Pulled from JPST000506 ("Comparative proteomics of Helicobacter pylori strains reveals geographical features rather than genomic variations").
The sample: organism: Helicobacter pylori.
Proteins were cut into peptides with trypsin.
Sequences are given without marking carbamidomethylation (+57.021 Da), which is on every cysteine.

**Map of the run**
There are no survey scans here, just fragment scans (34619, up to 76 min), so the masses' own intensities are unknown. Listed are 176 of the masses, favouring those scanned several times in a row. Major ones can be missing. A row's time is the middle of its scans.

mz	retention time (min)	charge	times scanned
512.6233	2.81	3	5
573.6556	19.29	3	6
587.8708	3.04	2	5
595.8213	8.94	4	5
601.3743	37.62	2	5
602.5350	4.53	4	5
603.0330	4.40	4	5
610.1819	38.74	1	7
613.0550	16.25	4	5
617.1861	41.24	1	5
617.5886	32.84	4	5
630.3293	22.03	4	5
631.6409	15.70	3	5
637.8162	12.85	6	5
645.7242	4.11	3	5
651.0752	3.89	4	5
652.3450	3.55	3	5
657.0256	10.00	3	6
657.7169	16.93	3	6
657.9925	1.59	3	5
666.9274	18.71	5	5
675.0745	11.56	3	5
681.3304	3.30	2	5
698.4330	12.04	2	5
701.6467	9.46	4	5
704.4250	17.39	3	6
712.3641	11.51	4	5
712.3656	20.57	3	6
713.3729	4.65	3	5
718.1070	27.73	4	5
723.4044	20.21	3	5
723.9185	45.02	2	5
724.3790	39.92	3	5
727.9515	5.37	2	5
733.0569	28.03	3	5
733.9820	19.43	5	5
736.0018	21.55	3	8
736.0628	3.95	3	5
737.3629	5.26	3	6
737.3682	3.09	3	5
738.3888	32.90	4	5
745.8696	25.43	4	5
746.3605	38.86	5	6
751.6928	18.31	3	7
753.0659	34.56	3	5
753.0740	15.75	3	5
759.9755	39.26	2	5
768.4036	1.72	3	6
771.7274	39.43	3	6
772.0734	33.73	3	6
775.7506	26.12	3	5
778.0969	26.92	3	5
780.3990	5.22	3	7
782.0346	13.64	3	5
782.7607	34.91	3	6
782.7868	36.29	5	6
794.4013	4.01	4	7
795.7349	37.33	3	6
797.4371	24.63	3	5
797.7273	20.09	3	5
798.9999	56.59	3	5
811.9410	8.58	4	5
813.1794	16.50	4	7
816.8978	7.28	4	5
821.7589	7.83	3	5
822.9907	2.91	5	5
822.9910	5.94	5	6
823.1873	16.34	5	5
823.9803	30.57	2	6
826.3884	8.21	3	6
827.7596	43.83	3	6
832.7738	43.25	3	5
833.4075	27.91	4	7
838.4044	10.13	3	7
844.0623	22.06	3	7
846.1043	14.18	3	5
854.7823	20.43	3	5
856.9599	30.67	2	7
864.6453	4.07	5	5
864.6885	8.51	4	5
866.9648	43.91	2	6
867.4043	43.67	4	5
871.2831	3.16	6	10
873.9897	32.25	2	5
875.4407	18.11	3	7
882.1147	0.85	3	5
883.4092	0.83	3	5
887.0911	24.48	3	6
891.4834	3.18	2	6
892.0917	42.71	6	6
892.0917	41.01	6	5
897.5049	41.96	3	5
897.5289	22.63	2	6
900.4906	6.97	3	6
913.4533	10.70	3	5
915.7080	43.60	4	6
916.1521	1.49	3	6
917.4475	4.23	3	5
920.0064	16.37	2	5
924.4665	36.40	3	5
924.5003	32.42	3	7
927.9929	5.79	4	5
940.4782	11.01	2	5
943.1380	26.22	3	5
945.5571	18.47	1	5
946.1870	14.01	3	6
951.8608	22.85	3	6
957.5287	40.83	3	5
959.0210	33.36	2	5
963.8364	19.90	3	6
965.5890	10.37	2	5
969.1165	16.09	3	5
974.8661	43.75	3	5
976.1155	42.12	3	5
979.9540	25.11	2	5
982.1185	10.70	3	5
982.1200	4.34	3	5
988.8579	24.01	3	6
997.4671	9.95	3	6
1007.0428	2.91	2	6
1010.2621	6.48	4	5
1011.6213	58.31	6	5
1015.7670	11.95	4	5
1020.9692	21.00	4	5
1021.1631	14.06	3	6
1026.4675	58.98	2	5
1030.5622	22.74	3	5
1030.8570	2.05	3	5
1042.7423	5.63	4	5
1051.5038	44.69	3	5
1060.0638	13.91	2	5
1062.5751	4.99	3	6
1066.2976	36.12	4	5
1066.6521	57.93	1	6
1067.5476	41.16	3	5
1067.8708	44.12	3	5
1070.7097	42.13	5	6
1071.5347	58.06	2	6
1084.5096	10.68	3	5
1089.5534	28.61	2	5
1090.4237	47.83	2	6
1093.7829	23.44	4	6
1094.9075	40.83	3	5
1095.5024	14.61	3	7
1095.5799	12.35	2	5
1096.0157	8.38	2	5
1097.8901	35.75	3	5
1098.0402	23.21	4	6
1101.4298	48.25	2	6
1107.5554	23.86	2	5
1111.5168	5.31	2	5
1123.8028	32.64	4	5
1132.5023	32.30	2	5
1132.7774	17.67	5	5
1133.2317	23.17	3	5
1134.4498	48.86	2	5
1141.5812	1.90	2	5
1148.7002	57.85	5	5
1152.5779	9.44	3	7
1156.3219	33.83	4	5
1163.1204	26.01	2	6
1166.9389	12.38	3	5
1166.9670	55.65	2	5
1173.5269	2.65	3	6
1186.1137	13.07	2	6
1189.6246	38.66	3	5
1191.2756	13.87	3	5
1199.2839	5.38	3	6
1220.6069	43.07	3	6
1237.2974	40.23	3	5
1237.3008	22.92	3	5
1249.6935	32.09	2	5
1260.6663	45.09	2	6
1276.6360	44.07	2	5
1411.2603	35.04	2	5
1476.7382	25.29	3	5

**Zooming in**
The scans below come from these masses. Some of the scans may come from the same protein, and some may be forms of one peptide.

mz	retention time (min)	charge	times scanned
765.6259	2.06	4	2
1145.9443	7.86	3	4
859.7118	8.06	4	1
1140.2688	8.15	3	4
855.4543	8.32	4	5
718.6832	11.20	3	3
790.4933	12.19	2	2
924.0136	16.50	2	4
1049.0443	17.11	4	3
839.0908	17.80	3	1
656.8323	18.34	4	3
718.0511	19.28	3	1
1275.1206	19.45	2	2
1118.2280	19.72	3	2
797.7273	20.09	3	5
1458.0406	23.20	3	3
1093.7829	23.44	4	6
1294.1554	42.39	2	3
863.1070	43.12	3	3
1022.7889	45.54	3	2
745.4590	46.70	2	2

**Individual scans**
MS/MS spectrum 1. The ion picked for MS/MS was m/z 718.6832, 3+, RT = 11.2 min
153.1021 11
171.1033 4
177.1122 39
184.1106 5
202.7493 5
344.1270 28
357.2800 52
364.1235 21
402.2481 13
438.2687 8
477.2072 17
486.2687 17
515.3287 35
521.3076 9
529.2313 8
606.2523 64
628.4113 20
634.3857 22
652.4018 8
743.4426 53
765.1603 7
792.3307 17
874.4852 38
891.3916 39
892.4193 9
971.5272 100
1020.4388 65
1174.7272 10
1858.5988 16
Proposed peptide: EN(-17.03)HLEWVEYPMDILLNR (35%); EN(-17.03)HLEWVEYPMDILINR (35%); another sequence or form (30%)
Source protein: Bifunctional DNA-directed RNA polymerase subunit beta-beta' (rpoBC, O25806), if the peptide is right
Identified fragments under the best match:
153.1021 11 ?
171.1033 4 ?
177.1122 39 ?
184.1106 5 ?
202.7493 5 ?
344.1270 28 PMD internal
357.2800 52 ?
364.1235 21 b3+
402.2481 13 y3+
438.2687 8 ?
477.2072 17 b4+
486.2687 17 y8++
515.3287 35 y4+
521.3076 9 ?
529.2313 8 ?
606.2523 64 b5+
628.4113 20 y5+
634.3857 22 ?
652.4018 8 ?
743.4426 53 y6+
765.1603 7 ?
792.3307 17 b6+
874.4852 38 y7+
891.3916 39 b7+
892.4193 9 ?
971.5272 100 y8+
1020.4388 65 b8+
1174.7272 10 ?
1858.5988 16 ?

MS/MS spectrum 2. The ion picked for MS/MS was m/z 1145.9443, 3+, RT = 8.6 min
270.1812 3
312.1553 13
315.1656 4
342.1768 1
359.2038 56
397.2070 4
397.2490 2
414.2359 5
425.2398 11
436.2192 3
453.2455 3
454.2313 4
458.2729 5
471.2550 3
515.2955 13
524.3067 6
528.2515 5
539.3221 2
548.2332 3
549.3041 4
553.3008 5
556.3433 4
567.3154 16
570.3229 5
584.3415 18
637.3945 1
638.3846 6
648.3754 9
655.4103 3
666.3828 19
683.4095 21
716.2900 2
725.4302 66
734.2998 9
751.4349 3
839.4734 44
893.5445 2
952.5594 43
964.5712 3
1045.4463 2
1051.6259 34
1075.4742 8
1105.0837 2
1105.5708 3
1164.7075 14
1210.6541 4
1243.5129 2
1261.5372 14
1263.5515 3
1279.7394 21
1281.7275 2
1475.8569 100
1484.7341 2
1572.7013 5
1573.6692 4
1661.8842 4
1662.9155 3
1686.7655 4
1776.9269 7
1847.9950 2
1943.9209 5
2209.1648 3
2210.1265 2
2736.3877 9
Proposed peptide: GIVSNIVPVADMPYTTDGEPVDIVLNPLGVPSR as its M+1 isotope (90%)
Identified fragments:
270.1812 3 b3+
312.1553 13 PVD internal
315.1656 4 SNI internal
342.1768 1 y3-NH3+
359.2038 56 y3+
397.2070 4 ?
397.2490 2 ?
414.2359 5 IVSN internal
425.2398 11 PVDI internal
436.2192 3 ?
453.2455 3 b5-H2O+
454.2313 4 b5-NH3+
458.2729 5 y4+
471.2550 3 b5+
515.2955 13 y5+
524.3067 6 PVDIV internal
528.2515 5 ?
539.3221 2 ?
548.2332 3 ?
549.3041 4 ?
553.3008 5 ?
556.3433 4 a6+
567.3154 16 b6-NH3+
570.3229 5 ?
584.3415 18 b6+
637.3945 1 PVDIVL internal
638.3846 6 ?
648.3754 9 ?
655.4103 3 a7+
666.3828 19 b7-NH3+
683.4095 21 b7+
716.2900 2 ?
725.4302 66 y7+
734.2998 9 ?
751.4349 3 ?
839.4734 44 y8+
893.5445 2 ?
952.5594 43 y9+
964.5712 3 ?
1045.4463 2 ?
1051.6259 34 y10+
1075.4742 8 ?
1105.0837 2 ?
1105.5708 3 ?
1164.7075 14 y11+
1210.6541 4 ?
1243.5129 2 ?
1261.5372 14 ?
1263.5515 3 ?
1279.7394 21 y12+
1281.7275 2 ?
1475.8569 100 y14+
1484.7341 2 ?
1572.7013 5 ?
1573.6692 4 ?
1661.8842 4 ?
1662.9155 3 ?
1686.7655 4 ?
1776.9269 7 ?
1847.9950 2 ?
1943.9209 5 ?
2209.1648 3 ?
2210.1265 2 ?
2736.3877 9 ?

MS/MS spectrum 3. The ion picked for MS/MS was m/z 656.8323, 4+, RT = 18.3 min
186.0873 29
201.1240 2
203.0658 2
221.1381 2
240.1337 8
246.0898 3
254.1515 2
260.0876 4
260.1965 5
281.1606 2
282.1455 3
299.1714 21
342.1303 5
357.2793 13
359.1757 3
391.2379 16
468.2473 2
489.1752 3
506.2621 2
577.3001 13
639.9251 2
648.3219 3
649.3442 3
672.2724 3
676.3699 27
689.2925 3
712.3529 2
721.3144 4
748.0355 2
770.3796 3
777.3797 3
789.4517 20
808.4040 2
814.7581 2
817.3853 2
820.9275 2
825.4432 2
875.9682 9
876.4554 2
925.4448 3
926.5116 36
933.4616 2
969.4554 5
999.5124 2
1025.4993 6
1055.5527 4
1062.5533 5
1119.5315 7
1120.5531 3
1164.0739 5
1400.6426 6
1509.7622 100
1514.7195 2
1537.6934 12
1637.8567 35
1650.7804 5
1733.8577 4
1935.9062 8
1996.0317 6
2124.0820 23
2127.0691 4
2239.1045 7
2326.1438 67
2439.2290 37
Proposed peptide: NALSDGANMLKPDELEHLVADMLK (99%)
Source protein: a variant or close relative of 2-dehydro-3-deoxyphosphooctonate aldolase (kdsA, P56060)
Identified fragments:
186.0873 29 b2+
201.1240 2 LS internal
203.0658 2 SD internal
221.1381 2 ?
240.1337 8 ?
246.0898 3 NM internal
254.1515 2 ?
260.0876 4 SDG internal
260.1965 5 y2+
281.1606 2 b3-H2O+
282.1455 3 b3-NH3+
299.1714 21 b3+
342.1303 5 PDE internal
357.2793 13 ?
359.1757 3 NML internal
391.2379 16 y3+
468.2473 2 ?
489.1752 3 ?
506.2621 2 y4+
577.3001 13 y5+
639.9251 2 ?
648.3219 3 ?
649.3442 3 y11++
672.2724 3 ?
676.3699 27 y6+
689.2925 3 ?
712.3529 2 ?
721.3144 4 PDELEH internal
748.0355 2 ?
770.3796 3 ?
777.3797 3 ?
789.4517 20 y7+
808.4040 2 ?
814.7581 2 ?
817.3853 2 ?
820.9275 2 ?
825.4432 2 ?
875.9682 9 y15++
876.4554 2 ?
925.4448 3 ?
926.5116 36 y8+
933.4616 2 ?
969.4554 5 ?
999.5124 2 ?
1025.4993 6 ?
1055.5527 4 y9+
1062.5533 5 y19++
1119.5315 7 ?
1120.5531 3 ?
1164.0739 5 ?
1400.6426 6 ?
1509.7622 100 y13+
1514.7195 2 ?
1537.6934 12 ?
1637.8567 35 y14+
1650.7804 5 ?
1733.8577 4 ?
1935.9062 8 ?
1996.0317 6 y17+
2124.0820 23 y19+
2127.0691 4 ?
2239.1045 7 y20+
2326.1438 67 y21+
2439.2290 37 y22+

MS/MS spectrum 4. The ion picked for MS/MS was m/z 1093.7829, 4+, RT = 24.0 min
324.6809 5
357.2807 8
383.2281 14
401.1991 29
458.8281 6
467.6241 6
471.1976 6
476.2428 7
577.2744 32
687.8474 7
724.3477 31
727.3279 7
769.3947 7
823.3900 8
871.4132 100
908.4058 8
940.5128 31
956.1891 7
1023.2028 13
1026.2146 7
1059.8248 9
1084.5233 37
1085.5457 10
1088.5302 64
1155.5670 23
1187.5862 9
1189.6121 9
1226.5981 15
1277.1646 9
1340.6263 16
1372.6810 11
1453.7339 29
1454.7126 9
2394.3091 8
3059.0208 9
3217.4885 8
Proposed peptide: ILSTIGSQTNYGTNTNFPNMQQQLTYLNAANVFFNAMNK as its M+3 isotope (40%); VLSTIGSQTNYGTNTNFPNM(+15.99)QQQLTYLNAANVFFNAMNK as its M+1 isotope (10%); another sequence or form (50%)
Source protein: a variant or close relative of Adhesin (alpA, A0PAR8), if the peptide is right
Identified fragments under the best match:
324.6809 5 ?
357.2807 8 ?
383.2281 14 ?
401.1991 29 ?
458.8281 6 ?
467.6241 6 ?
471.1976 6 ?
476.2428 7 ?
577.2744 32 y5+
687.8474 7 ?
724.3477 31 y6+
727.3279 7 ?
769.3947 7 ?
823.3900 8 ?
871.4132 100 y7+
908.4058 8 ?
940.5128 31 ?
956.1891 7 ?
1023.2028 13 ?
1026.2146 7 ?
1059.8248 9 ?
1084.5233 37 y9+
1085.5457 10 ?
1088.5302 64 parent-H2O++++
1155.5670 23 y10+
1187.5862 9 ?
1189.6121 9 ?
1226.5981 15 y11+
1277.1646 9 ?
1340.6263 16 y12+
1372.6810 11 ?
1453.7339 29 y13+
1454.7126 9 ?
2394.3091 8 ?
3059.0208 9 ?
3217.4885 8 ?

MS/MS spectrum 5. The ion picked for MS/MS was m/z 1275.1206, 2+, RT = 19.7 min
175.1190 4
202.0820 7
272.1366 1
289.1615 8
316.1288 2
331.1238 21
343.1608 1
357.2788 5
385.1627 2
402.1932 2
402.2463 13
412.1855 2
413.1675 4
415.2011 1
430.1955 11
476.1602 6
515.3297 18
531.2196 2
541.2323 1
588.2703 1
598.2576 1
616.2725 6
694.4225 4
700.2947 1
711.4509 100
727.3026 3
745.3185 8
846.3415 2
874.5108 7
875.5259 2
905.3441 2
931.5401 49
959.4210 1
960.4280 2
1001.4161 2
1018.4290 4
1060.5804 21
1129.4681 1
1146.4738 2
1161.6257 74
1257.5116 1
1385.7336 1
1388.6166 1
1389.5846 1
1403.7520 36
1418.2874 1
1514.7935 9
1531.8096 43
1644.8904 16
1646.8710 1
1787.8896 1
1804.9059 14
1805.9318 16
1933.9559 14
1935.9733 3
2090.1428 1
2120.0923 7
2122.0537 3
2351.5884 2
Proposed peptide: SNEVWECLQEITEGYPVLLNR (99%)
Source protein: Bifunctional DNA-directed RNA polymerase subunit beta-beta' (rpoBC, O25806)
Identified fragments:
175.1190 4 y1+
202.0820 7 b2+
272.1366 1 y2-NH3+
289.1615 8 y2+
316.1288 2 WE internal
331.1238 21 b3+
343.1608 1 NEV internal
357.2788 5 ?
385.1627 2 ?
402.1932 2 ?
402.2463 13 y3+
412.1855 2 b4-H2O+
413.1675 4 b4-NH3+
415.2011 1 ?
430.1955 11 b4+
476.1602 6 WEC internal
515.3297 18 y4+
531.2196 2 ECLQ internal
541.2323 1 ?
588.2703 1 ?
598.2576 1 b5-H2O+
616.2725 6 b5+
694.4225 4 y6-NH3+
700.2947 1 ?
711.4509 100 y6+
727.3026 3 b6-H2O+
745.3185 8 b6+
846.3415 2 ?
874.5108 7 y7+
875.5259 2 ?
905.3441 2 b7+
931.5401 49 y8+
959.4210 1 ?
960.4280 2 ?
1001.4161 2 ?
1018.4290 4 b8+
1060.5804 21 y9+
1129.4681 1 b9-NH3+
1146.4738 2 ?
1161.6257 74 y10+
1257.5116 1 b10-H2O+
1385.7336 1 y12-H2O+
1388.6166 1 b11+
1389.5846 1 ?
1403.7520 36 y12+
1418.2874 1 ?
1514.7935 9 y13-NH3+
1531.8096 43 y13+
1644.8904 16 y14+
1646.8710 1 ?
1787.8896 1 y15-NH3+
1804.9059 14 ?
1805.9318 16 ?
1933.9559 14 y16+
1935.9733 3 ?
2090.1428 1 ?
2120.0923 7 ?
2122.0537 3 ?
2351.5884 2 ?

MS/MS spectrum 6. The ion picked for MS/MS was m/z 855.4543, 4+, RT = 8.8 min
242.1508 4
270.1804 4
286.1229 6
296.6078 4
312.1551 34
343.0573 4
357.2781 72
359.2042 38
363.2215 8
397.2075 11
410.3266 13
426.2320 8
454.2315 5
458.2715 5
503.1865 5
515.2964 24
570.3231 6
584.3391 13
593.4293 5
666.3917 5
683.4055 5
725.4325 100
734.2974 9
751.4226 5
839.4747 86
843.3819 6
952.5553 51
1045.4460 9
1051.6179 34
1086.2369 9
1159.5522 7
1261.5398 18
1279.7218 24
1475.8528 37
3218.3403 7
Proposed peptide: GIVSNIVPVADMPYTADGEPIDIVLNPLGVPSR (90%)
Source protein: a variant or close relative of Bifunctional DNA-directed RNA polymerase subunit beta-beta' (rpoBC, O25806)
Identified fragments:
242.1508 4 ?
270.1804 4 b3+
286.1229 6 ?
296.6078 4 ?
312.1551 34 ?
343.0573 4 ?
357.2781 72 ?
359.2042 38 y3+
363.2215 8 y7++
397.2075 11 GEPI internal
410.3266 13 ?
426.2320 8 ?
454.2315 5 b5-NH3+
458.2715 5 y4+
503.1865 5 ?
515.2964 24 y5+
570.3231 6 ?
584.3391 13 b6+
593.4293 5 ?
666.3917 5 b7-NH3+
683.4055 5 b7+
725.4325 100 y7+
734.2974 9 ?
751.4226 5 ?
839.4747 86 y8+
843.3819 6 ?
952.5553 51 y9+
1045.4460 9 ?
1051.6179 34 y10+
1086.2369 9 ?
1159.5522 7 ?
1261.5398 18 ?
1279.7218 24 y12+
1475.8528 37 ?
3218.3403 7 ?

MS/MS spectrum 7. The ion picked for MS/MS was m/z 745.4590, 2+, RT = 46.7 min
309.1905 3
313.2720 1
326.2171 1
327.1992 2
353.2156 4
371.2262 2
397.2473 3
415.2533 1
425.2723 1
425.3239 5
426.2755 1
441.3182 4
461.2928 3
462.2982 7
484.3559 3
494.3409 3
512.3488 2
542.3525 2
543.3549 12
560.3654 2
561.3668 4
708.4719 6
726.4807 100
Proposed peptide: VVLVTSLFEKRAK (45%); another sequence or form (55%)
Source protein: Carbon-nitrogen hydrolase (AA977_03530, A0A1A9HCF8), if the peptide is right
Identified fragments:
309.1905 3 ?
313.2720 1 ?
326.2171 1 ?
327.1992 2 ?
353.2156 4 ?
371.2262 2 ?
397.2473 3 ?
415.2533 1 ?
425.2723 1 ?
425.3239 5 ?
426.2755 1 ?
441.3182 4 ?
461.2928 3 ?
462.2982 7 ?
484.3559 3 ?
494.3409 3 b5-H2O+
512.3488 2 b5+
542.3525 2 ?
543.3549 12 ?
560.3654 2 ?
561.3668 4 ?
708.4719 6 ?
726.4807 100 ?

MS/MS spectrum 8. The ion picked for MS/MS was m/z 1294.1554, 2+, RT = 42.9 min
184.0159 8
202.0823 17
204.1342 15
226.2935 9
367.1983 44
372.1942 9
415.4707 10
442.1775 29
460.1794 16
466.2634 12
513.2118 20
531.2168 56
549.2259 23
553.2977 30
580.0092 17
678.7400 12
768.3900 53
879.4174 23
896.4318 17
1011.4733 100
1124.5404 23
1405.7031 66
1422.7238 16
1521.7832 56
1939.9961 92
Proposed peptide: none found

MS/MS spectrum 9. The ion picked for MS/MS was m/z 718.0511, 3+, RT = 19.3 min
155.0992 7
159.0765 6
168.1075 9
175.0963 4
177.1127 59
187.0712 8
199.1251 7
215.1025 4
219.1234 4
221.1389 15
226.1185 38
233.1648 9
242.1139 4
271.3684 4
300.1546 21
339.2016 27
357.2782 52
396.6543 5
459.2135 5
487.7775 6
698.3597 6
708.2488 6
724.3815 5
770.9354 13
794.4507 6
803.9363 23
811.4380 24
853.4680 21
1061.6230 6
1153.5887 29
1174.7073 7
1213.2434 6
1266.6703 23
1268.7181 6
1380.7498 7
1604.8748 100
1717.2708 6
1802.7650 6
Proposed peptide: ADLFTPQLINEVIEM(+15.99)FKK (90%)
Source protein: a variant or close relative of Ribonucleoside-diphosphate reductase subunit beta (nrdB, P55983)
Identified fragments:
155.0992 7 ?
159.0765 6 a2+
168.1075 9 ?
175.0963 4 ?
177.1127 59 ?
187.0712 8 b2+
199.1251 7 ?
215.1025 4 ?
219.1234 4 ?
221.1389 15 ?
226.1185 38 PQ internal
233.1648 9 ?
242.1139 4 ?
271.3684 4 ?
300.1546 21 b3+
339.2016 27 PQL internal
357.2782 52 ?
396.6543 5 ?
459.2135 5 ?
487.7775 6 ?
698.3597 6 y5+
708.2488 6 ?
724.3815 5 ?
770.9354 13 ?
794.4507 6 ?
803.9363 23 ?
811.4380 24 y6+
853.4680 21 y14++
1061.6230 6 ?
1153.5887 29 y9+
1174.7073 7 ?
1213.2434 6 ?
1266.6703 23 y10+
1268.7181 6 ?
1380.7498 7 ?
1604.8748 100 y13+
1717.2708 6 ?
1802.7650 6 ?

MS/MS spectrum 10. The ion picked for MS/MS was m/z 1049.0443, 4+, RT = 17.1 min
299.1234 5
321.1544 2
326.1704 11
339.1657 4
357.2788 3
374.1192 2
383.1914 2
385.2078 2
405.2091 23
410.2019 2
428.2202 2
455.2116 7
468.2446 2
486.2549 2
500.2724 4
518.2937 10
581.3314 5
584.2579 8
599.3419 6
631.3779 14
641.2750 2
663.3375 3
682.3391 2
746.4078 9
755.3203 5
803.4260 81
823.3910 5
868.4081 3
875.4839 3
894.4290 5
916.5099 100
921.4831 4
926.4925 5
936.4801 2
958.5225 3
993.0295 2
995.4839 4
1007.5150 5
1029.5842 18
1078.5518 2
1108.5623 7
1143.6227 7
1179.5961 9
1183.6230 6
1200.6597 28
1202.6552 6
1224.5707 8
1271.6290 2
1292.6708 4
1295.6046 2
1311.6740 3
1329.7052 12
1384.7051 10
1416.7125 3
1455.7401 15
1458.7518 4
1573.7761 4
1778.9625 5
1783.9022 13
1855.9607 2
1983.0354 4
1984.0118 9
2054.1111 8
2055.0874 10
Proposed peptide: VVGETIYLTAIQEDSHIIAPASTPIDEEGNILGDLIETR (99%)
Source protein: Bifunctional DNA-directed RNA polymerase subunit beta-beta' (rpoBC, O25806)
Identified fragments:
299.1234 5 ?
321.1544 2 ?
326.1704 11 PID internal
339.1657 4 ?
357.2788 3 ?
374.1192 2 DEE internal
383.1914 2 ?
385.2078 2 b4+
405.2091 23 y3+
410.2019 2 ?
428.2202 2 ?
455.2116 7 PIDE internal
468.2446 2 b5-H2O+
486.2549 2 b5+
500.2724 4 ?
518.2937 10 y4+
581.3314 5 b6-H2O+
584.2579 8 PIDEE internal
599.3419 6 b6+
631.3779 14 y5+
641.2750 2 PIDEEG internal
663.3375 3 ?
682.3391 2 ?
746.4078 9 y6+
755.3203 5 ?
803.4260 81 y7+
823.3910 5 ?
868.4081 3 ?
875.4839 3 b8+
894.4290 5 ?
916.5099 100 y8+
921.4831 4 ?
926.4925 5 b17-H2O++
936.4801 2 ?
958.5225 3 b9-H2O+
993.0295 2 ?
995.4839 4 ?
1007.5150 5 ?
1029.5842 18 y9+
1078.5518 2 ?
1108.5623 7 ?
1143.6227 7 y10+
1179.5961 9 ?
1183.6230 6 y11-NH3+
1200.6597 28 y11+
1202.6552 6 ?
1224.5707 8 ?
1271.6290 2 ?
1292.6708 4 ?
1295.6046 2 ?
1311.6740 3 y12-H2O+
1329.7052 12 y12+
1384.7051 10 ?
1416.7125 3 ?
1455.7401 15 ?
1458.7518 4 y13+
1573.7761 4 y14+
1778.9625 5 ?
1783.9022 13 y16+
1855.9607 2 ?
1983.0354 4 b18+
1984.0118 9 ?
2054.1111 8 b19+
2055.0874 10 ?

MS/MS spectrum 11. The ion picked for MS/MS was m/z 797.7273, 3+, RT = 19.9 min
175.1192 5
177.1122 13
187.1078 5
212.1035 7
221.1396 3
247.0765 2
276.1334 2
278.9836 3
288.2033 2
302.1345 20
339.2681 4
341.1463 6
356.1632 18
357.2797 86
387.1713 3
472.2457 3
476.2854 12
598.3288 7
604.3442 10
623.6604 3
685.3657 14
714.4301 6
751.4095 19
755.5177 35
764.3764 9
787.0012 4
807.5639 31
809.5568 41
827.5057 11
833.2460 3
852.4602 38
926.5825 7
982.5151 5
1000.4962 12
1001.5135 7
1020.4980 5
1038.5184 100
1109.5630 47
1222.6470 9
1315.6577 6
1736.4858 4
Proposed peptide: SVDMGFFSGIQLAGETFQSTLR (99%)
Source protein: Adhesin (alpA, A0PAR8)
Identified fragments:
175.1192 5 y1+
177.1122 13 ?
187.1078 5 b2+
212.1035 7 ?
221.1396 3 ?
247.0765 2 DM internal
276.1334 2 FQ internal
278.9836 3 ?
288.2033 2 y2+
302.1345 20 b3+
339.2681 4 ?
341.1463 6 ?
356.1632 18 ?
357.2797 86 ?
387.1713 3 ?
472.2457 3 ?
476.2854 12 y4+
598.3288 7 ?
604.3442 10 y5+
623.6604 3 ?
685.3657 14 ?
714.4301 6 ?
751.4095 19 y6+
755.5177 35 ?
764.3764 9 ?
787.0012 4 ?
807.5639 31 ?
809.5568 41 ?
827.5057 11 ?
833.2460 3 ?
852.4602 38 y7+
926.5825 7 ?
982.5151 5 ?
1000.4962 12 ?
1001.5135 7 ?
1020.4980 5 ?
1038.5184 100 y9+
1109.5630 47 y10+
1222.6470 9 y11+
1315.6577 6 ?
1736.4858 4 ?

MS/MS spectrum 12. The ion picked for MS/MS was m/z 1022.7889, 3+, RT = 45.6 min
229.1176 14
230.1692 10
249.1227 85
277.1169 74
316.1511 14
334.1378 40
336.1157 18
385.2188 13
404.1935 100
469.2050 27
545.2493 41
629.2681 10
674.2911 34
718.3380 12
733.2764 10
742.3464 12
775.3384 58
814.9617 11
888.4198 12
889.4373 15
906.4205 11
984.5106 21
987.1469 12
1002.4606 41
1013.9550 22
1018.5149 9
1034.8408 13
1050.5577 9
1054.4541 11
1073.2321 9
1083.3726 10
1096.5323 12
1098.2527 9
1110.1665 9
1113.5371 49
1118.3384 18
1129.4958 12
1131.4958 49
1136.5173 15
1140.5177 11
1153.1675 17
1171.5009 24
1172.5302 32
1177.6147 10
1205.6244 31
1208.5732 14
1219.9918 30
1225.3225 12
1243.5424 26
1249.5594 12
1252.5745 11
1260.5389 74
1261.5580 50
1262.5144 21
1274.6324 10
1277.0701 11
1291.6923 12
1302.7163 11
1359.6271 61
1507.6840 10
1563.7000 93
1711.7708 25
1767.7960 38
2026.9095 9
Proposed peptide: FEGYDLSDIMQGFGFVEENLTECTHK (99%)
Source protein: NADH-quinone oxidoreductase subunit G (F7209_05235, A0ABD6HSG3)
Identified fragments:
229.1176 14 DL internal
230.1692 10 ?
249.1227 85 a2+
277.1169 74 b2+
316.1511 14 DLS internal
334.1378 40 b3+
336.1157 18 GYD internal
385.2188 13 y3+
404.1935 100 ?
469.2050 27 ?
545.2493 41 y4+
629.2681 10 ?
674.2911 34 y5+
718.3380 12 ?
733.2764 10 ?
742.3464 12 ?
775.3384 58 y6+
814.9617 11 ?
888.4198 12 y7+
889.4373 15 ?
906.4205 11 ?
984.5106 21 ?
987.1469 12 ?
1002.4606 41 y8+
1013.9550 22 y17++
1018.5149 9 ?
1034.8408 13 ?
1050.5577 9 ?
1054.4541 11 ?
1073.2321 9 ?
1083.3726 10 ?
1096.5323 12 ?
1098.2527 9 ?
1110.1665 9 ?
1113.5371 49 ?
1118.3384 18 ?
1129.4958 12 ?
1131.4958 49 y9+
1136.5173 15 ?
1140.5177 11 ?
1153.1675 17 ?
1171.5009 24 b10+
1172.5302 32 ?
1177.6147 10 ?
1205.6244 31 ?
1208.5732 14 ?
1219.9918 30 ?
1225.3225 12 ?
1243.5424 26 y10-NH3+
1249.5594 12 ?
1252.5745 11 ?
1260.5389 74 y10+
1261.5580 50 ?
1262.5144 21 ?
1274.6324 10 ?
1277.0701 11 y22-NH3++
1291.6923 12 ?
1302.7163 11 ?
1359.6271 61 y11+
1507.6840 10 ?
1563.7000 93 y13+
1711.7708 25 ?
1767.7960 38 y15+
2026.9095 9 y17+

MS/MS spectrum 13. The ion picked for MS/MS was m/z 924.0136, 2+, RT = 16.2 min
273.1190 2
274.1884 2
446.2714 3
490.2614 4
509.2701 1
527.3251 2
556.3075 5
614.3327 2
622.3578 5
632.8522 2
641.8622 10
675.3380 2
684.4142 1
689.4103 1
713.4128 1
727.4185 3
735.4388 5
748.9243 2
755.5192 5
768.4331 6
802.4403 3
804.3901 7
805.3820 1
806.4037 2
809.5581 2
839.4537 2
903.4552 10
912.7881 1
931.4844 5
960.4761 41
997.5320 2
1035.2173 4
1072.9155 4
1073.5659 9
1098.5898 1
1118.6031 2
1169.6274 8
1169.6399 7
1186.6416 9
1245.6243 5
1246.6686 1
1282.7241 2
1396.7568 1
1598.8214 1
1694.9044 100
Proposed peptide: no confident match

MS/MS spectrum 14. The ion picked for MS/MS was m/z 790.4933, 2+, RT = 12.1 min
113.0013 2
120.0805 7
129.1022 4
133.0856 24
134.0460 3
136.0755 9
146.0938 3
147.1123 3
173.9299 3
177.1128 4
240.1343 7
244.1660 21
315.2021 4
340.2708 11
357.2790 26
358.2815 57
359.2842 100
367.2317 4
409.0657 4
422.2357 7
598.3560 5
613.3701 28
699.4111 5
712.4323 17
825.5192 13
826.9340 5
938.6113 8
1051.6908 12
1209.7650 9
Proposed peptide: ASVLSALLLVGLGAAPK (99%)
Source protein: Protein disulfide-isomerase DsbK (dsbK, A0A7K1NYD7)
Identified fragments:
113.0013 2 ?
120.0805 7 ?
129.1022 4 y1-H2O+
133.0856 24 ?
134.0460 3 ?
136.0755 9 ?
146.0938 3 ?
147.1123 3 y1+
173.9299 3 ?
177.1128 4 ?
240.1343 7 b3-H2O+
244.1660 21 y2+
315.2021 4 y3+
340.2708 11 ?
357.2790 26 ?
358.2815 57 ?
359.2842 100 ?
367.2317 4 ?
409.0657 4 ?
422.2357 7 ?
598.3560 5 ?
613.3701 28 y7+
699.4111 5 ?
712.4323 17 y8+
825.5192 13 y9+
826.9340 5 ?
938.6113 8 y10+
1051.6908 12 y11+
1209.7650 9 y13+

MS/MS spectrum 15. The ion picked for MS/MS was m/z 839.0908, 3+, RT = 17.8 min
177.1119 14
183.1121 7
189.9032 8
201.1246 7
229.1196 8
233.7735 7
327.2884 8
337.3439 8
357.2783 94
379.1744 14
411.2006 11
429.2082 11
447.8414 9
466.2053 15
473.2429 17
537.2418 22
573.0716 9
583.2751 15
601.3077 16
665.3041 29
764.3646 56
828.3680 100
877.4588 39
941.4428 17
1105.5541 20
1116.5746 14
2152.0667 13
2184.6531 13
Proposed peptide: VSTATSSQGLALMVEVLYQASGM(+15.99)R (90%)
Source protein: 2-ketoisovalerate ferredoxin oxidoreductase (B0X56_07610, A0A2A6XGJ4)
Identified fragments:
177.1119 14 ?
183.1121 7 ?
189.9032 8 ?
201.1246 7 ?
229.1196 8 ?
233.7735 7 ?
327.2884 8 ?
337.3439 8 ?
357.2783 94 ?
379.1744 14 y3+
411.2006 11 ?
429.2082 11 ?
447.8414 9 ?
466.2053 15 y4+
473.2429 17 y5-CH4SO+
537.2418 22 y5+
573.0716 9 ?
583.2751 15 ?
601.3077 16 ?
665.3041 29 y6+
764.3646 56 y7-CH4SO+
828.3680 100 y7+
877.4588 39 y16++
941.4428 17 y8+
1105.5541 20 y21-H2O++
1116.5746 14 b12+
2152.0667 13 ?
2184.6531 13 ?

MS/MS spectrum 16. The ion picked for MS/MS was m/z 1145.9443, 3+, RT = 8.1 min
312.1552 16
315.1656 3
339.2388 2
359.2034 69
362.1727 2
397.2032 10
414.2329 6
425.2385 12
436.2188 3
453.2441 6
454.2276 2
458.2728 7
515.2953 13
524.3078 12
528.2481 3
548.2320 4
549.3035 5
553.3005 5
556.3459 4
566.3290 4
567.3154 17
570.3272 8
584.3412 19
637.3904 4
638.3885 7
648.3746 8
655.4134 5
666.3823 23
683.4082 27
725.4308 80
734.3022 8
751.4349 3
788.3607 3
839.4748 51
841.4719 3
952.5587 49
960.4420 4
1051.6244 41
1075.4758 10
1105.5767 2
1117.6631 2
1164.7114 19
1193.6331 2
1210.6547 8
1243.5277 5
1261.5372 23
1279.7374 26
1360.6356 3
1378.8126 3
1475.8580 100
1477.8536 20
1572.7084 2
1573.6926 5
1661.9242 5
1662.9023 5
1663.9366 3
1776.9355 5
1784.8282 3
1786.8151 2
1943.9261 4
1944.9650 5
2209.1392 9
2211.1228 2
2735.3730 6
Proposed peptide: GIVSNIVPVADMPYTTDGEPVDIVLNPLGVPSR as its M+1 isotope (90%)
Identified fragments:
312.1552 16 PVD internal
315.1656 3 SNI internal
339.2388 2 ?
359.2034 69 y3+
362.1727 2 PYT internal
397.2032 10 ?
414.2329 6 IVSN internal
425.2385 12 PVDI internal
436.2188 3 ?
453.2441 6 b5-H2O+
454.2276 2 b5-NH3+
458.2728 7 y4+
515.2953 13 y5+
524.3078 12 PVDIV internal
528.2481 3 ?
548.2320 4 ?
549.3035 5 ?
553.3005 5 ?
556.3459 4 a6+
566.3290 4 b6-H2O+
567.3154 17 b6-NH3+
570.3272 8 ?
584.3412 19 b6+
637.3904 4 PVDIVL internal
638.3885 7 PVDIVL internal 13C
648.3746 8 ?
655.4134 5 a7+
666.3823 23 b7-NH3+
683.4082 27 b7+
725.4308 80 y7+
734.3022 8 ?
751.4349 3 ?
788.3607 3 ?
839.4748 51 y8+
841.4719 3 ?
952.5587 49 y9+
960.4420 4 ?
1051.6244 41 y10+
1075.4758 10 ?
1105.5767 2 ?
1117.6631 2 ?
1164.7114 19 y11+
1193.6331 2 ?
1210.6547 8 ?
1243.5277 5 ?
1261.5372 23 ?
1279.7374 26 y12+
1360.6356 3 ?
1378.8126 3 y13+
1475.8580 100 y14+
1477.8536 20 ?
1572.7084 2 ?
1573.6926 5 ?
1661.9242 5 y16+
1662.9023 5 ?
1663.9366 3 ?
1776.9355 5 ?
1784.8282 3 ?
1786.8151 2 ?
1943.9261 4 ?
1944.9650 5 ?
2209.1392 9 ?
2211.1228 2 ?
2735.3730 6 y26-NH3+

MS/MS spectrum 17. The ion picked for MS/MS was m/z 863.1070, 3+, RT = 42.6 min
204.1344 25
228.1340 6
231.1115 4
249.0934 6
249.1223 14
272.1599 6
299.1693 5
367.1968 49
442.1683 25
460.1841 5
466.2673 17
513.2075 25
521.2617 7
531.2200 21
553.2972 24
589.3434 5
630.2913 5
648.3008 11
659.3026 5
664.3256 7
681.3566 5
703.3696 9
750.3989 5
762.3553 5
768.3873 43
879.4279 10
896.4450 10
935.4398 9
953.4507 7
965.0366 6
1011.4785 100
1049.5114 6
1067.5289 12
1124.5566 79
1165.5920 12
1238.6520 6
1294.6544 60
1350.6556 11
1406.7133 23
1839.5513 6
Proposed peptide: no reliable match

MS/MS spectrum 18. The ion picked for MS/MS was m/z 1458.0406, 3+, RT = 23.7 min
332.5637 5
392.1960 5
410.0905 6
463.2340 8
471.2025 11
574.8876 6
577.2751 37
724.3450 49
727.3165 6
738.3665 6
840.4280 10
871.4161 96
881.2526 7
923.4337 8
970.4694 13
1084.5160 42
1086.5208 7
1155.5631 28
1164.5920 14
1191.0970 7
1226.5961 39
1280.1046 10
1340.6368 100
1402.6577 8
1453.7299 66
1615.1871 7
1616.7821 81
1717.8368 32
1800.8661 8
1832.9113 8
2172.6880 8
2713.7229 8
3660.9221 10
Proposed peptide: VLSTIGSQTNYGTNTNFPNM(+15.99)QQQLTYLNAANVFFNAMNK as its M+1 isotope (45%); ILSTIGSQTNYGTNTNFPNMQQQLTYLNAANVFFNAMNK as its M+3 isotope (25%); another sequence or form (30%)
Source protein: Adhesin (alpA, A0PAR8), if the peptide is right
Identified fragments under the best match:
332.5637 5 ?
392.1960 5 y3+
410.0905 6 ?
463.2340 8 y4+
471.2025 11 ?
574.8876 6 ?
577.2751 37 y5+
724.3450 49 y6+
727.3165 6 ?
738.3665 6 ?
840.4280 10 ?
871.4161 96 y7+
881.2526 7 ?
923.4337 8 ?
970.4694 13 y8+
1084.5160 42 y9+
1086.5208 7 ?
1155.5631 28 y10+
1164.5920 14 b11+
1191.0970 7 ?
1226.5961 39 y11+
1280.1046 10 ?
1340.6368 100 y12+
1402.6577 8 ?
1453.7299 66 y13+
1615.1871 7 ?
1616.7821 81 y14+
1717.8368 32 y15+
1800.8661 8 ?
1832.9113 8 ?
2172.6880 8 ?
2713.7229 8 ?
3660.9221 10 ?

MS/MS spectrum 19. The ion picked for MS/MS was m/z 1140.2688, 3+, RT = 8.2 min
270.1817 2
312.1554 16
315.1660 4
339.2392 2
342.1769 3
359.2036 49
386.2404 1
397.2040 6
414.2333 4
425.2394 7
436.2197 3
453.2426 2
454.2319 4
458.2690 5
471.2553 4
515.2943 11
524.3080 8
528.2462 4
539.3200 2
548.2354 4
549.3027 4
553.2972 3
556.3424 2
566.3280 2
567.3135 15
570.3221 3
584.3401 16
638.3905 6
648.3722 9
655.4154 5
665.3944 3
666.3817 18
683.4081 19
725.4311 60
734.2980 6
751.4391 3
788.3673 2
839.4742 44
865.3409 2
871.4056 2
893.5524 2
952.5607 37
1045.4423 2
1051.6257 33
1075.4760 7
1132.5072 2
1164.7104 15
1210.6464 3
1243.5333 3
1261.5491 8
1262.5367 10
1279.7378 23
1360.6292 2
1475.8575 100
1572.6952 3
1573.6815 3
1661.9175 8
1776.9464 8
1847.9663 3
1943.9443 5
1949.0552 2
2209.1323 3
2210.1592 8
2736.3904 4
The same neutral mass as scan 6, at another charge. The peaks in common include that scan's y3+, y4+, y5+, y7+, y8+, y9+, y10+ and y12+.
Proposed peptide: GIVSNIVPVADMPYTADGEPIDIVLNPLGVPSR (90%)
Source protein: a variant or close relative of Bifunctional DNA-directed RNA polymerase subunit beta-beta' (rpoBC, O25806)
Identified fragments:
270.1817 2 b3+
312.1554 16 ?
315.1660 4 SNI internal
339.2392 2 ?
342.1769 3 y3-NH3+
359.2036 49 y3+
386.2404 1 ?
397.2040 6 ?
414.2333 4 IVSN internal
425.2394 7 ?
436.2197 3 ?
453.2426 2 b5-H2O+
454.2319 4 b5-NH3+
458.2690 5 y4+
471.2553 4 b5+
515.2943 11 y5+
524.3080 8 ?
528.2462 4 ?
539.3200 2 ?
548.2354 4 PYTAD internal
549.3027 4 ?
553.2972 3 ?
556.3424 2 a6+
566.3280 2 b6-H2O+
567.3135 15 b6-NH3+
570.3221 3 ?
584.3401 16 b6+
638.3905 6 ?
648.3722 9 ?
655.4154 5 a7+
665.3944 3 b7-H2O+
666.3817 18 b7-NH3+
683.4081 19 b7+
725.4311 60 y7+
734.2980 6 ?
751.4391 3 ?
788.3673 2 ?
839.4742 44 y8+
865.3409 2 ?
871.4056 2 ?
893.5524 2 ?
952.5607 37 y9+
1045.4423 2 ?
1051.6257 33 y10+
1075.4760 7 ?
1132.5072 2 ?
1164.7104 15 y11+
1210.6464 3 ?
1243.5333 3 ?
1261.5491 8 ?
1262.5367 10 ?
1279.7378 23 y12+
1360.6292 2 ?
1475.8575 100 ?
1572.6952 3 ?
1573.6815 3 ?
1661.9175 8 ?
1776.9464 8 ?
1847.9663 3 ?
1943.9443 5 ?
1949.0552 2 ?
2209.1323 3 ?
2210.1592 8 ?
2736.3904 4 y26+

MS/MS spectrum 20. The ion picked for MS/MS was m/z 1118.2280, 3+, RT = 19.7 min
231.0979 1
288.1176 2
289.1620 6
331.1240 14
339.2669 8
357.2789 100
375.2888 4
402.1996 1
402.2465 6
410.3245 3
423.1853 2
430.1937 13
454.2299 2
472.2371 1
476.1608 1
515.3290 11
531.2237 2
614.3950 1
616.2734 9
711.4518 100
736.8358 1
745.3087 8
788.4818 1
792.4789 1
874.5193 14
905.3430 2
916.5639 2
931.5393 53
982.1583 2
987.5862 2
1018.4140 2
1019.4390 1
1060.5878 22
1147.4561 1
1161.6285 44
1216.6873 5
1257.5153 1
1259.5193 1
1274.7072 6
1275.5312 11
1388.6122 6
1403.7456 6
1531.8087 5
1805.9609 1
Proposed peptide: RM(+15.99)IEQKSNEVWECLQEITEGYPVLLNR as its M+2 isotope (85%); another sequence or form (15%)
Source protein: Bifunctional DNA-directed RNA polymerase subunit beta-beta' (rpoBC, O25806)
Identified fragments:
231.0979 1 TE internal
288.1176 2 TEG internal
289.1620 6 y2+
331.1240 14 SNE internal
339.2669 8 ?
357.2789 100 ?
375.2888 4 ?
402.1996 1 ?
402.2465 6 y3+
410.3245 3 ?
423.1853 2 ?
430.1937 13 SNEV internal
454.2299 2 ?
472.2371 1 QEIT internal
476.1608 1 WEC internal
515.3290 11 y4+
531.2237 2 ECLQ internal
614.3950 1 y5+
616.2734 9 ?
711.4518 100 y6+
736.8358 1 ?
745.3087 8 ?
788.4818 1 ?
792.4789 1 ?
874.5193 14 y7+
905.3430 2 ?
916.5639 2 ?
931.5393 53 y8+
982.1583 2 ?
987.5862 2 ?
1018.4140 2 ?
1019.4390 1 ?
1060.5878 22 y9+
1147.4561 1 ?
1161.6285 44 y10+
1216.6873 5 ?
1257.5153 1 ?
1259.5193 1 ?
1274.7072 6 y11+
1275.5312 11 ?
1388.6122 6 ?
1403.7456 6 y12+
1531.8087 5 y13+
1805.9609 1 ?

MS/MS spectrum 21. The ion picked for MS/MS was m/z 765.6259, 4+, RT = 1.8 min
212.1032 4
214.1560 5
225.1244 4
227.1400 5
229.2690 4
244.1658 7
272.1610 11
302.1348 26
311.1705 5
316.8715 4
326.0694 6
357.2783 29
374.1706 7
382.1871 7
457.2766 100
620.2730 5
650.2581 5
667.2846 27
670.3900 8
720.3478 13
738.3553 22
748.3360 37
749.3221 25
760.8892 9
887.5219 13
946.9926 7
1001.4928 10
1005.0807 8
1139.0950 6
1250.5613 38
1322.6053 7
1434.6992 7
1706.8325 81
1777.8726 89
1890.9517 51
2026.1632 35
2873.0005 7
Compared with scan 11, this peptide measures about 668.31 Da heavier. Shared peaks include that scan's b3+. Moved by the same mass: that scan's y9+ to 1706.8325 (y15+ here), y10+ to 1777.8726 (y16+ here), y11+ to 1890.9517 (y17+ here).
Proposed peptide: SVDMGFFSGIQLAGETFQSTLRDDPNVK (60%); another sequence or form (40%)
Source protein: Adhesin (alpA, A0PAR8), if the peptide is right
Identified fragments:
212.1032 4 PN internal
214.1560 5 ?
225.1244 4 ?
227.1400 5 ?
229.2690 4 ?
244.1658 7 ?
272.1610 11 ?
302.1348 26 b3+
311.1705 5 PNV internal
316.8715 4 ?
326.0694 6 ?
357.2783 29 ?
374.1706 7 ?
382.1871 7 ?
457.2766 100 y4+
620.2730 5 ?
650.2581 5 ?
667.2846 27 ?
670.3900 8 ?
720.3478 13 ?
738.3553 22 ?
748.3360 37 ?
749.3221 25 ?
760.8892 9 y13++
887.5219 13 ?
946.9926 7 ?
1001.4928 10 y18-NH3++
1005.0807 8 ?
1139.0950 6 ?
1250.5613 38 ?
1322.6053 7 ?
1434.6992 7 ?
1706.8325 81 y15+
1777.8726 89 y16+
1890.9517 51 y17+
2026.1632 35 ?
2873.0005 7 ?

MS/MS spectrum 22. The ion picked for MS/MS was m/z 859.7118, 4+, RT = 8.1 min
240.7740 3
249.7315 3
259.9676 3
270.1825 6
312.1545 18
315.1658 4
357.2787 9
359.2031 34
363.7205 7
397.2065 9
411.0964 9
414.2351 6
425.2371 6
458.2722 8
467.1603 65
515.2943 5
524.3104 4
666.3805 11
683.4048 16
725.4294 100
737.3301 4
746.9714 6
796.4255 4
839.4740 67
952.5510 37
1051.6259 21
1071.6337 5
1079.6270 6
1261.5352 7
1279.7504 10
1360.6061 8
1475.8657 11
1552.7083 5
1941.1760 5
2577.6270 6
Proposed peptide: GIVSNIVPVADMPYTTDGEPVDIVLNPLGVPSR as its M+1 isotope (65%); GIVSNIVPVADM(+15.99)PYTADGEPIDIVLNPLGVPSR as its M+1 isotope (25%)
Identified fragments under the best match:
240.7740 3 ?
249.7315 3 ?
259.9676 3 ?
270.1825 6 b3+
312.1545 18 PVD internal
315.1658 4 SNI internal
357.2787 9 ?
359.2031 34 y3+
363.7205 7 ?
397.2065 9 ?
411.0964 9 ?
414.2351 6 IVSN internal
425.2371 6 PVDI internal
458.2722 8 y4+
467.1603 65 ?
515.2943 5 y5+
524.3104 4 PVDIV internal
666.3805 11 b7-NH3+
683.4048 16 b7+
725.4294 100 y7+
737.3301 4 ?
746.9714 6 ?
796.4255 4 ?
839.4740 67 y8+
952.5510 37 y9+
1051.6259 21 y10+
1071.6337 5 ?
1079.6270 6 ?
1261.5352 7 ?
1279.7504 10 y12+
1360.6061 8 ?
1475.8657 11 y14+
1552.7083 5 ?
1941.1760 5 ?
2577.6270 6 ?

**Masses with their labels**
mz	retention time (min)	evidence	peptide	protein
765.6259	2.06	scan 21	SVDMGFFSGIQLAGETFQSTLRDDPNVK (uncertain)	alpA, if the peptide is right
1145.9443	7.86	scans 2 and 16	GIVSNIVPVADMPYTTDGEPVDIVLNPLGVPSR as its M+1 isotope	-
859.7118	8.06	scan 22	GIVSNIVPVADMPYTTDGEPVDIVLNPLGVPSR as its M+1 isotope (uncertain)	-
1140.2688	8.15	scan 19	GIVSNIVPVADMPYTADGEPIDIVLNPLGVPSR	a variant or close relative of rpoBC
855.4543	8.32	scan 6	GIVSNIVPVADMPYTADGEPIDIVLNPLGVPSR	a variant or close relative of rpoBC
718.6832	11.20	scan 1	EN(-17.03)HLEWVEYPMDILLNR (only a guess)	rpoBC, if the peptide is right
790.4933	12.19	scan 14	ASVLSALLLVGLGAAPK	dsbK
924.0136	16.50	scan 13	not assigned	-
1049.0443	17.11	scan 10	VVGETIYLTAIQEDSHIIAPASTPIDEEGNILGDLIETR	rpoBC
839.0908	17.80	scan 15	VSTATSSQGLALMVEVLYQASGM(+15.99)R	2-ketoisovalerate ferredoxin oxidoreductase (A0A2A6XGJ4)
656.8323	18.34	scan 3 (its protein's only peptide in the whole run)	NALSDGANMLKPDELEHLVADMLK	a variant or close relative of kdsA (rests on one peptide)
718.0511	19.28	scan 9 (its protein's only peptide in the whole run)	ADLFTPQLINEVIEM(+15.99)FKK	a variant or close relative of nrdB (rests on one peptide)
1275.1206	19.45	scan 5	SNEVWECLQEITEGYPVLLNR	rpoBC
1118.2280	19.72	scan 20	RM(+15.99)IEQKSNEVWECLQEITEGYPVLLNR as its M+2 isotope	rpoBC
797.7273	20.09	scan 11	SVDMGFFSGIQLAGETFQSTLR	alpA
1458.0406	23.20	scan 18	VLSTIGSQTNYGTNTNFPNM(+15.99)QQQLTYLNAANVFFNAMNK as its M+1 isotope (only a guess)	alpA, if the peptide is right
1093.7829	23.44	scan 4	ILSTIGSQTNYGTNTNFPNMQQQLTYLNAANVFFNAMNK as its M+3 isotope (only a guess)	a variant or close relative of alpA, if the peptide is right
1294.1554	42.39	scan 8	not assigned	-
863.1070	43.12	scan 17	not assigned	-
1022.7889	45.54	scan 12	FEGYDLSDIMQGFGFVEENLTECTHK	NADH-quinone oxidoreductase subunit G (A0ABD6HSG3)
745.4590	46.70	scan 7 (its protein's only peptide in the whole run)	VVLVTSLFEKRAK (only a guess)	Carbon-nitrogen hydrolase (A0A1A9HCF8), if the peptide is right (rests on one peptide)

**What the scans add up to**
- Scans 5, 6, 10, 19 and 20: 4 peptides of Bifunctional DNA-directed RNA polymerase subunit beta-beta' (rpoBC, O25806) or of its close relatives. Scan 1 may belong here too.